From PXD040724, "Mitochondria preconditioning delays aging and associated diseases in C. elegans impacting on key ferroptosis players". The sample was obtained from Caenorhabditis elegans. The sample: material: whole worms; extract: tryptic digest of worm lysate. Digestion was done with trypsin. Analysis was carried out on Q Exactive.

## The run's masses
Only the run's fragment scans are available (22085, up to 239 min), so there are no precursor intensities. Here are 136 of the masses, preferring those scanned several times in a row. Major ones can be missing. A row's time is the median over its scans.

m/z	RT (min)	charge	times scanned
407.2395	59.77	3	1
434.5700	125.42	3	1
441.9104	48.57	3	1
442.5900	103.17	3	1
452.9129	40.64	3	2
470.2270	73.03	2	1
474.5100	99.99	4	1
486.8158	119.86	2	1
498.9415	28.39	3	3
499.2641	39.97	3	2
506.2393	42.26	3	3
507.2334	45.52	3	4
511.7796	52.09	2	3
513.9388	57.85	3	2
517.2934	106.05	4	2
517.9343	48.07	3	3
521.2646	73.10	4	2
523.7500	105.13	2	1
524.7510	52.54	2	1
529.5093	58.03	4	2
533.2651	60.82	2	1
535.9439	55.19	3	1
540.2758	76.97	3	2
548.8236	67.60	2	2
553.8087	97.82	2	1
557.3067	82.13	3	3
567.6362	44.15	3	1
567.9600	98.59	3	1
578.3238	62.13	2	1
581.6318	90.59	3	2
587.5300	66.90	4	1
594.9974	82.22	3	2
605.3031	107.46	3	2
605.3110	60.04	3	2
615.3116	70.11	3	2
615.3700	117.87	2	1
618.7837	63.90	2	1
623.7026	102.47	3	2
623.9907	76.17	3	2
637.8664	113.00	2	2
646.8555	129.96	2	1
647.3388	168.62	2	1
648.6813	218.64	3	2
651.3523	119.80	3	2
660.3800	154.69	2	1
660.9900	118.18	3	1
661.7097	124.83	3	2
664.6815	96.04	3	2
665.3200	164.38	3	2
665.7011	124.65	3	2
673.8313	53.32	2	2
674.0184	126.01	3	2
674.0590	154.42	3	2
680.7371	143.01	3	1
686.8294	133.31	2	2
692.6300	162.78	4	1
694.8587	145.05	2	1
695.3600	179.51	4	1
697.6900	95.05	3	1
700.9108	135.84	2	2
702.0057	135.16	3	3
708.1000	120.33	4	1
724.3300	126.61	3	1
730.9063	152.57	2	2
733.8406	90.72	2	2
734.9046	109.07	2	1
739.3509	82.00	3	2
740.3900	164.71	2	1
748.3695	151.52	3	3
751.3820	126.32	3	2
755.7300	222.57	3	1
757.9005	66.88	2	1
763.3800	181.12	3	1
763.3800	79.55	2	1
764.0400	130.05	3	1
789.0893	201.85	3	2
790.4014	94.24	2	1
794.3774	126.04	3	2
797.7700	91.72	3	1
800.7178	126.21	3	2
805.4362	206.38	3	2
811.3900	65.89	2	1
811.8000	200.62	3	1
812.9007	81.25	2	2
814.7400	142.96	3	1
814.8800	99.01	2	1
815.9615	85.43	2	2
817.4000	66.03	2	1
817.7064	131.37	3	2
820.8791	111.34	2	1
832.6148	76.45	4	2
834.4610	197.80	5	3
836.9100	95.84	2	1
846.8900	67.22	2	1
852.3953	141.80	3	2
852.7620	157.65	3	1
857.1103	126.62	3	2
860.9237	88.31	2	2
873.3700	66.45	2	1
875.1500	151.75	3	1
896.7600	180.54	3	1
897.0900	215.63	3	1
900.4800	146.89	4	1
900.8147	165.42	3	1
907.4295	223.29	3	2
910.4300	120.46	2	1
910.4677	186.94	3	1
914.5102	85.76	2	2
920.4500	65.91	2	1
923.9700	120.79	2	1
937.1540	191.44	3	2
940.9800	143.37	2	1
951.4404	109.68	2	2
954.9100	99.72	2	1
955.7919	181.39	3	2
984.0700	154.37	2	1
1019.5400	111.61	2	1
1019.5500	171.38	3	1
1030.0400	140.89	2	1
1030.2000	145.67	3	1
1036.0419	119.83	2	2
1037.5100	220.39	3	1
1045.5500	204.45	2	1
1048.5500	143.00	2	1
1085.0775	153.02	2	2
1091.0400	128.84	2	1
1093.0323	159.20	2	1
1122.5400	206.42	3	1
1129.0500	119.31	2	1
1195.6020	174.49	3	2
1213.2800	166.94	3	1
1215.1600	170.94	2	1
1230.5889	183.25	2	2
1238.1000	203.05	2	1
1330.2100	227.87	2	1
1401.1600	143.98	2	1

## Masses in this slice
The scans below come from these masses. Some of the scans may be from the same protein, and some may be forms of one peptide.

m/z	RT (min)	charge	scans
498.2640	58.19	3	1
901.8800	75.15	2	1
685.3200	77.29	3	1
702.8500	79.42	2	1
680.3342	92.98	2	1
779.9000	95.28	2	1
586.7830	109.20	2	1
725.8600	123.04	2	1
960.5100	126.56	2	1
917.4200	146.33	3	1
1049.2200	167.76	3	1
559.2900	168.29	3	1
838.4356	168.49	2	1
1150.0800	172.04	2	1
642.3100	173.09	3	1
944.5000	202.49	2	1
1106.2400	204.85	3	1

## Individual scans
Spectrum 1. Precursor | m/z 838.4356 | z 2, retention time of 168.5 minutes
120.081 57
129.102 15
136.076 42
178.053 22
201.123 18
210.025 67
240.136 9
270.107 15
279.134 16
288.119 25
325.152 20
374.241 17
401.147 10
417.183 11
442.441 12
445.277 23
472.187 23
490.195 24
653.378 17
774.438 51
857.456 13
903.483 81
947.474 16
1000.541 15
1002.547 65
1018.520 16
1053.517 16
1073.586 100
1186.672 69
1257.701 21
Candidates:
  ESAMALAVESLEANLK 99%
From: Cysteine synthase 1 (cysl-1, Q93244)
Peak assignments:
m/z 374.24: y3 +NLK
m/z 445.28: y4 +A
m/z 774.44: y7 +SLE
m/z 903.48: y8 +E
m/z 1002.55: y9 +V
m/z 1073.59: y10 +A
m/z 1186.67: y11 +L
m/z 1257.70: y12 +A
m/z 288.12: b3 +ESA
m/z 490.20: b5 +MA
m/z 129.10: y1-H2O
m/z 270.11: b3-H2O
m/z 401.15: b4-H2O
m/z 472.19: b5-H2O
m/z 201.12: int SL

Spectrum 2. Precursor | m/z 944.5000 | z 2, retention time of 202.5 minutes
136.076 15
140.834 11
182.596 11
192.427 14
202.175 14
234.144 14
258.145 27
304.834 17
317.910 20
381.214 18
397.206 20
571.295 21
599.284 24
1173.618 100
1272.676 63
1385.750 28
Candidates:
  IGSMNLVYQTISSLFSK 90%
From: C-type lectin domain-containing protein (clec-65, O45443)
Peak assignments:
m/z 234.14: y2 +SK
m/z 381.21: y3 +F
m/z 1173.62: y10
m/z 1272.68: y11 +V
m/z 1385.75: y12 +L
m/z 258.15: b3 +IGS
m/z 599.28: b6-NH3
m/z 136.08: imm. Y

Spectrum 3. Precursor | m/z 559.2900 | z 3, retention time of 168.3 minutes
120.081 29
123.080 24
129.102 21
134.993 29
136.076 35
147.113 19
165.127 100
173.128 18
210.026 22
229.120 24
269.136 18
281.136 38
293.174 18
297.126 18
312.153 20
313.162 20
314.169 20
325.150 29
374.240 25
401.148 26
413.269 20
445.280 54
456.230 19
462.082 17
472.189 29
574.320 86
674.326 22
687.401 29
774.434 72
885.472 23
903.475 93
The same neutral mass as scan 1, in a different charge state and at about the same time. The peaks in common include scan 1's y3, y4, y7 and y8.
Candidates:
  ESAMALAVESLEANLK 99%
From: Cysteine synthase 1 (cysl-1, Q93244)
Peak assignments:
m/z 147.11: y1 +K
m/z 374.24: y3 +NL
m/z 445.28: y4 +A
m/z 574.32: y5 +E
m/z 687.40: y6 +L
m/z 774.43: y7 +S
m/z 903.48: y8 +E
m/z 674.33: b7
m/z 129.10: y1-H2O
m/z 885.47: y8-H2O
m/z 401.15: b4-H2O
m/z 472.19: b5-H2O
m/z 229.12: int VE
m/z 314.17: int LEA

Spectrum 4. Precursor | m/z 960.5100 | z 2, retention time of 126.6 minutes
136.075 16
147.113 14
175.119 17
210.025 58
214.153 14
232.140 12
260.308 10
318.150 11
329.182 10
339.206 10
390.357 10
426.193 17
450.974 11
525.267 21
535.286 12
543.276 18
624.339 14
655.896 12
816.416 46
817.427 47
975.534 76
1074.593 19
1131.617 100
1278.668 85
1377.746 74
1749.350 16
Candidates:
  GTVDAVVFGVGTGGTITGVGR 90%
From: Cysteine synthase 1 (cysl-1, Q93244)
Peak assignments:
m/z 175.12: y1 +R
m/z 232.14: y2 +G
m/z 975.53: y11
m/z 1074.59: y12 +V
m/z 1131.62: y13 +G
m/z 1278.67: y14 +F
m/z 1377.75: y15 +V
m/z 543.28: b6
m/z 426.19: b5-H2O
m/z 525.27: b6-H2O
m/z 624.34: b7-H2O
m/z 329.18: int GGTI

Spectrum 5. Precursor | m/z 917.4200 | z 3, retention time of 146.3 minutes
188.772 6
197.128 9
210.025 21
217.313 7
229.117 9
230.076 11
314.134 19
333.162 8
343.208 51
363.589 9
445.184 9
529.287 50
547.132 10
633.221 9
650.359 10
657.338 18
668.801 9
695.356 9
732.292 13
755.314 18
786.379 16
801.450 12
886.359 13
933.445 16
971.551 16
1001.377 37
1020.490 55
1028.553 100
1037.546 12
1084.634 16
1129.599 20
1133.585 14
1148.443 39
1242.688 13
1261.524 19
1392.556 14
Candidates: unidentified

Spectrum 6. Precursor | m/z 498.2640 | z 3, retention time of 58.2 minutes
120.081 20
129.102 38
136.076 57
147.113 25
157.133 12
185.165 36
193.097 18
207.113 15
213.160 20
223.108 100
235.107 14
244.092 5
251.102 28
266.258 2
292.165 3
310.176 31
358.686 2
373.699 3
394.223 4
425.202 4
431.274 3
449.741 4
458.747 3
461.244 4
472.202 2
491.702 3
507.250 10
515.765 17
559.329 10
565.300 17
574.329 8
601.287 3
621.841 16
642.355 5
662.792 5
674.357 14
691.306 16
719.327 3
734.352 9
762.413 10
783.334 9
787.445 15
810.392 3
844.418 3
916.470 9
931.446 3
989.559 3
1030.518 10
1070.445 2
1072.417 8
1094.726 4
Candidates:
  SYLVNELDQQKR 99%
From: C-type lectin domain-containing protein (clec-65, O45443)
Peak assignments:
m/z 431.27: y3 +QKR
m/z 559.33: y4 +Q
m/z 674.36: y5 +D
m/z 787.45: y6 +L
m/z 394.22: y6^2
m/z 458.75: y7^2 +E
m/z 1030.52: y8 +N
m/z 515.77: y8^2
m/z 565.30: y9^2 +V
m/z 621.84: y10^2 +L
m/z 251.10: b2 +SY
m/z 449.74: y7-H2O^2
m/z 507.25: y8-NH3^2
m/z 223.11: a2
m/z 185.17: int LV-CO
m/z 213.16: int LV
m/z 244.09: int NE
m/z 472.20: int NELD
m/z 136.08: imm. Y

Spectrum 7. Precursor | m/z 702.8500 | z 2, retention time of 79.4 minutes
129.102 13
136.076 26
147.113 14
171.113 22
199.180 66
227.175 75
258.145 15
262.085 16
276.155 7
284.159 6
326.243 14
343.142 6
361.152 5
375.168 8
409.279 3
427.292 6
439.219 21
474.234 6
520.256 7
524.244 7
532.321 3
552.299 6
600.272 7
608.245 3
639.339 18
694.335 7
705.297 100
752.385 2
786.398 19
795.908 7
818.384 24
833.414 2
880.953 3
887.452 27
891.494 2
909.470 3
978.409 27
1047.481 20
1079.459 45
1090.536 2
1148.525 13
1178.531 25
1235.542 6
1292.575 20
Candidates:
  LIVTC(cam)LPSC(cam)GER 99%
From: Cysteine synthase 1 (cysl-1, Q93244)
Peak assignments:
m/z 608.25: y5
m/z 705.30: y6 +P
m/z 818.38: y7 +L
m/z 978.41: y8 +C(cam)
m/z 1079.46: y9 +T
m/z 1178.53: y10 +V
m/z 227.18: b2 +LI
m/z 326.24: b3 +V
m/z 427.29: b4 +T
m/z 409.28: b4-H2O
m/z 199.18: a2
m/z 694.34: precursor-NH3^2
m/z 262.09: int TC(cam)
m/z 343.14: int VTC(cam)-H2O
m/z 361.15: int VTC(cam)
m/z 375.17: int TC(cam)L
m/z 474.23: int IVTC(cam)
Likely also present: IGSTC(cam)TFSIYEK, charge 2, m/z 703.34; its peaks: y1 147.11, b2 171.11, b3 258.15, y2 276.16, y3 439.22, y4 552.30, y5 639.34, y6 786.40, y7 887.45, y8 1047.48, y9 1148.53, y11 1292.58

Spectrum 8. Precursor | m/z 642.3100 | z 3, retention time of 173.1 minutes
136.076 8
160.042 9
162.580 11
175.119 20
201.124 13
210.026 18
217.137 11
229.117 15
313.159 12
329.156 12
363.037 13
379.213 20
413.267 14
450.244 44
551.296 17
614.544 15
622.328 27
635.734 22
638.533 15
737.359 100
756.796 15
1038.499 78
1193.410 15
Candidates:
  MDTGLNAAIGMIDATAGFR 90%
From: C-type lectin domain-containing protein (clec-65, O45443)
Peak assignments:
m/z 175.12: y1 +R
m/z 379.21: y3 +GF
m/z 450.24: y4 +A
m/z 551.30: y5 +T
m/z 622.33: y6 +A
m/z 737.36: y7 +D
m/z 1038.50: y10 +GMI
m/z 201.12: int ID-CO
m/z 229.12: int ID

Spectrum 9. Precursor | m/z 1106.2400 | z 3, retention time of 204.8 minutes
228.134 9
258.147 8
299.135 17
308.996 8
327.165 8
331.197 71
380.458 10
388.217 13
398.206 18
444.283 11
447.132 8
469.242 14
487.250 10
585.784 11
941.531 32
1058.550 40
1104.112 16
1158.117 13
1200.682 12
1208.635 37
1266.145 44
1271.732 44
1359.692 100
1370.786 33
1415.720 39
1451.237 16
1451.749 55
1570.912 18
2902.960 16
Candidates:
  ASTGVALWDTSIGGMQFADKFIQIATYLPSK 60%
From: P-type domain-containing protein (aagr-1, Q19004), if the peptide is right
Peak assignments:
m/z 331.20: y3 +PSK
m/z 444.28: y4 +L
m/z 1158.12: y21^2
m/z 1208.64: y22^2 +T
m/z 1266.15: y23^2 +D
m/z 1415.72: y25^2 +LW
m/z 1451.24: y26^2 +A
m/z 487.25: b6
m/z 299.14: b4-H2O
m/z 398.21: b5-H2O
m/z 469.24: b6-H2O
m/z 228.13: int GVA
m/z 1451.75: y26^2 M+1

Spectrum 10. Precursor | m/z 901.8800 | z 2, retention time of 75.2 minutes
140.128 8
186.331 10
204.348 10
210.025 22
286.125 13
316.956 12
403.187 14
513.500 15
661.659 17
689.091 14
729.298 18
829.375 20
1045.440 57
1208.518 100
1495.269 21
Candidates:
  YGTC(cam)LYTDTTDYSSR 60%
From: C-type lectin domain-containing protein (clec-65, O45443), if the peptide is right
Peak assignments:
m/z 829.38: y7
m/z 1045.44: y9 +TD
m/z 1208.52: y10 +Y

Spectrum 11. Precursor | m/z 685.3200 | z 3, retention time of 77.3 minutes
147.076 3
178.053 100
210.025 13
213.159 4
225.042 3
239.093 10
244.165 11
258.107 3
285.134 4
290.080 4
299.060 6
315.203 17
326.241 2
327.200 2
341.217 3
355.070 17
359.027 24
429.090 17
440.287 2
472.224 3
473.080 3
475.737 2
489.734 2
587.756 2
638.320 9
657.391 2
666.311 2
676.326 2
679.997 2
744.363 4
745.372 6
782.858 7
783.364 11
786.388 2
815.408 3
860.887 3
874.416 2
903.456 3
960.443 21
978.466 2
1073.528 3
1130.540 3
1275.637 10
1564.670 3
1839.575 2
Candidates:
  SSTGGVC(cam)EPFQMDVKDPAK selected as M+1 90%
From: Uncharacterized oxidoreductase F53C11.3 (decr-1.1, Q93761)
Peak assignments:
m/z 315.20: y3 +PAK
m/z 657.39: y6 +VKD
m/z 903.46: y8 +MD
m/z 1275.64: y11 +PFQ
m/z 638.32: y11^2
m/z 782.86: y13^2 +C(cam)E
m/z 258.11: b3-H2O
m/z 147.08: a2
m/z 783.36: y13^2 M+1

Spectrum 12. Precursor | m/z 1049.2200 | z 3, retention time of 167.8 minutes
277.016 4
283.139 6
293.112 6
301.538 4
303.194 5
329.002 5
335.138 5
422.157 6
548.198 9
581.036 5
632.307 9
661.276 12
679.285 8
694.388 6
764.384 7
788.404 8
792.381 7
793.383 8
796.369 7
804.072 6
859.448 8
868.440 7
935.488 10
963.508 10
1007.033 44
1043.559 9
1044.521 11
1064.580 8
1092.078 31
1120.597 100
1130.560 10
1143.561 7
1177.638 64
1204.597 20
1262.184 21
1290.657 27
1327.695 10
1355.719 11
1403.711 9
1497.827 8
Candidates:
  LSYEEGLLGGISSGANVAAALQLAARPEMAGK selected as M+1 90%
From: Cysteine synthase 1 (cysl-1, Q93244)
Peak assignments:
m/z 632.31: y6
m/z 788.40: y7 +R
m/z 859.45: y8 +A
m/z 1043.56: y10 +LA
m/z 1355.72: y13 +ALQ
m/z 1497.83: y15 +AA
m/z 963.51: y20^2
m/z 1007.03: y21^2 +S
m/z 1092.08: y23^2 +GI
m/z 1120.60: y24^2 +G
m/z 1262.18: y27^2 +GLL
m/z 679.29: b6
m/z 792.38: b7 +L
m/z 661.28: b6-H2O
m/z 764.38: a7
m/z 293.11: int YE
m/z 422.16: int YEE
m/z 793.38: b7 M+1

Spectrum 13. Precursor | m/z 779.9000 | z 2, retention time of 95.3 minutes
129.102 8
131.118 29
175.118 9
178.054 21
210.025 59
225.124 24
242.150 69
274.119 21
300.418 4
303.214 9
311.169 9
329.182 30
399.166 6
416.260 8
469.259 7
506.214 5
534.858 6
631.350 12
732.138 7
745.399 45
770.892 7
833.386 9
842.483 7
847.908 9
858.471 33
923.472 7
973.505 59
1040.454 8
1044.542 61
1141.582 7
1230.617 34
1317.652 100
Candidates:
  LQSWADLNSQIQR 99%
From: C-type lectin domain-containing protein (clec-65, O45443)
Peak assignments:
m/z 175.12: y1 +R
m/z 416.26: y3 +IQ
m/z 631.35: y5 +SQ
m/z 745.40: y6 +N
m/z 858.47: y7 +L
m/z 973.51: y8 +D
m/z 1044.54: y9 +A
m/z 1230.62: y10 +W
m/z 1317.65: y11 +S
m/z 242.15: b2 +LQ
m/z 329.18: b3 +S
m/z 225.12: b2-NH3
m/z 311.17: b3-H2O
m/z 770.89: precursor-H2O^2
m/z 274.12: int SW

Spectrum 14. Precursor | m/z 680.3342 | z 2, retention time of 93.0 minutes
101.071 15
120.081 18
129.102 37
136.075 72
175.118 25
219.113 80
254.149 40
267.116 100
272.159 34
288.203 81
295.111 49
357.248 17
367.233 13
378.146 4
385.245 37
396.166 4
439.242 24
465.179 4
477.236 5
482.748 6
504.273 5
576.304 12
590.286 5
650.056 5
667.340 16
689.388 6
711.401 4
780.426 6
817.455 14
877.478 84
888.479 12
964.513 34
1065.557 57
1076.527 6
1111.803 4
Candidates:
  YMTSPLYTDIR 99%
From: Cysteine synthase 1 (cysl-1, Q93244)
Peak assignments:
m/z 175.12: y1 +R
m/z 288.20: y2 +I
m/z 504.27: y4 +TD
m/z 667.34: y5 +Y
m/z 780.43: y6 +L
m/z 877.48: y7 +P
m/z 439.24: y7^2
m/z 964.51: y8 +S
m/z 1065.56: y9 +T
m/z 295.11: b2 +YM
m/z 590.29: y10-NH3^2
m/z 378.15: b3-H2O
m/z 465.18: b4-H2O
m/z 267.12: a2
m/z 136.08: imm. Y

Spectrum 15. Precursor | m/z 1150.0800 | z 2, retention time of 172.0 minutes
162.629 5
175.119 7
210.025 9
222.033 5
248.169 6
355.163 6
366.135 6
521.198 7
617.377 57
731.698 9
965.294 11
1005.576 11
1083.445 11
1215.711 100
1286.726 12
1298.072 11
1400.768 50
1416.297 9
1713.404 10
Candidates:
  MFSGFNDVNAPLSSLTPVFVR selected as M+1 75%
  MFSGFN(deam)DVNAPLSSLTPVFVR 10%
Either deamidation, or the instrument picked a heavier isotope.
From: P-type domain-containing protein (aagr-1, Q19004)
Peak assignments (first sequence):
m/z 175.12: y1 +R
m/z 617.38: y5
m/z 1005.58: y9
m/z 1215.71: y11 +PL
m/z 1286.73: y12 +A
m/z 1400.77: y13 +N
m/z 1083.45: b10

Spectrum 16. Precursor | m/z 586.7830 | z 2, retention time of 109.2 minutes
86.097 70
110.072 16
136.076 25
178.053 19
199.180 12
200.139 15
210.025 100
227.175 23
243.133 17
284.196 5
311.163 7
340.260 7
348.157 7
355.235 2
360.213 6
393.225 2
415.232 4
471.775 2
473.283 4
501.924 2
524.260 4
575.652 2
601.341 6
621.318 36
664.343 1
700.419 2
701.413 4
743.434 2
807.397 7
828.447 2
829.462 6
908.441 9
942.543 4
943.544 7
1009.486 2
Candidates:
  YTTWPMFAR 99%
From: P-type domain-containing protein (aagr-1, Q19004)
Peak assignments:
m/z 393.23: y3 +FAR
m/z 524.26: y4 +M
m/z 621.32: y5 +P
m/z 311.16: y5^2
m/z 807.40: y6 +W
m/z 908.44: y7 +T
m/z 1009.49: y8 +T
m/z 348.16: b3-H2O
m/z 136.08: imm. Y

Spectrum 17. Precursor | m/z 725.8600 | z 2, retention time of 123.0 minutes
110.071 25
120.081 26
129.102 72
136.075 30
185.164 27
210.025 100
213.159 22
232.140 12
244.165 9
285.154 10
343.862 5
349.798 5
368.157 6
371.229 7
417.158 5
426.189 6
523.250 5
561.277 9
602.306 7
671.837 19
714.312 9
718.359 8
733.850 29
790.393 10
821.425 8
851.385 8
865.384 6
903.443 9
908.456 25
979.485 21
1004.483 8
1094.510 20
Candidates:
  GINADASFIEWAR selected as M+1 99%
From: P-type domain-containing protein (aagr-1, Q19004)
Peak assignments:
m/z 561.28: y4
m/z 821.43: y6 +FI
m/z 908.46: y7 +S
m/z 979.49: y8 +A
m/z 1094.51: y9 +D
m/z 285.15: b3 +GIN
m/z 120.08: imm. F

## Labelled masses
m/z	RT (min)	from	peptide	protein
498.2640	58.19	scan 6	SYLVNELDQQKR	clec-65
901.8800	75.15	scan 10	YGTC(cam)LYTDTTDYSSR (uncertain)	clec-65, if the peptide is right
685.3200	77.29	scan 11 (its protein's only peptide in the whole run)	SSTGGVC(cam)EPFQMDVKDPAK selected as M+1	decr-1.1 (rests on one peptide)
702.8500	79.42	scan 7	LIVTC(cam)LPSC(cam)GER	cysl-1
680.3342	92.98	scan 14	YMTSPLYTDIR	cysl-1
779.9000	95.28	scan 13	LQSWADLNSQIQR	clec-65
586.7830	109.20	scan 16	YTTWPMFAR	aagr-1
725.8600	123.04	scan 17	GINADASFIEWAR selected as M+1	aagr-1
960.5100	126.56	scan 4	GTVDAVVFGVGTGGTITGVGR	cysl-1
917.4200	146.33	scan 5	unlabelled	-
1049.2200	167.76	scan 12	LSYEEGLLGGISSGANVAAALQLAARPEMAGK selected as M+1	cysl-1
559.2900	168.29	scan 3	ESAMALAVESLEANLK	cysl-1
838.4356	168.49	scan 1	ESAMALAVESLEANLK	cysl-1
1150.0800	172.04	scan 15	MFSGFNDVNAPLSSLTPVFVR selected as M+1 (uncertain)	aagr-1
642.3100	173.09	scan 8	MDTGLNAAIGMIDATAGFR	clec-65
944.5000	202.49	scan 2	IGSMNLVYQTISSLFSK	clec-65
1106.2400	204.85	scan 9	ASTGVALWDTSIGGMQFADKFIQIATYLPSK (uncertain)	aagr-1, if the peptide is right

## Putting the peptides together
- Scans 1, 3, 4, 7, 12 and 14: 5 peptides of Cysteine synthase 1 (cysl-1, Q93244). These scans cover residues 173-193 and 260-330 of its 341 residues.
- Scans 2, 6, 8 and 13: 4 peptides of C-type lectin domain-containing protein (clec-65, O45443). These scans cover residues 43-59, 93-105, 119-137 and 266-277 of its 372 residues. Scan 10 may belong here too.
- Scans 15, 16 and 17: 3 peptides of P-type domain-containing protein (aagr-1, Q19004). These scans cover residues 208-216, 395-407 and 759-779 of its 936 residues. Scan 9 may belong here too.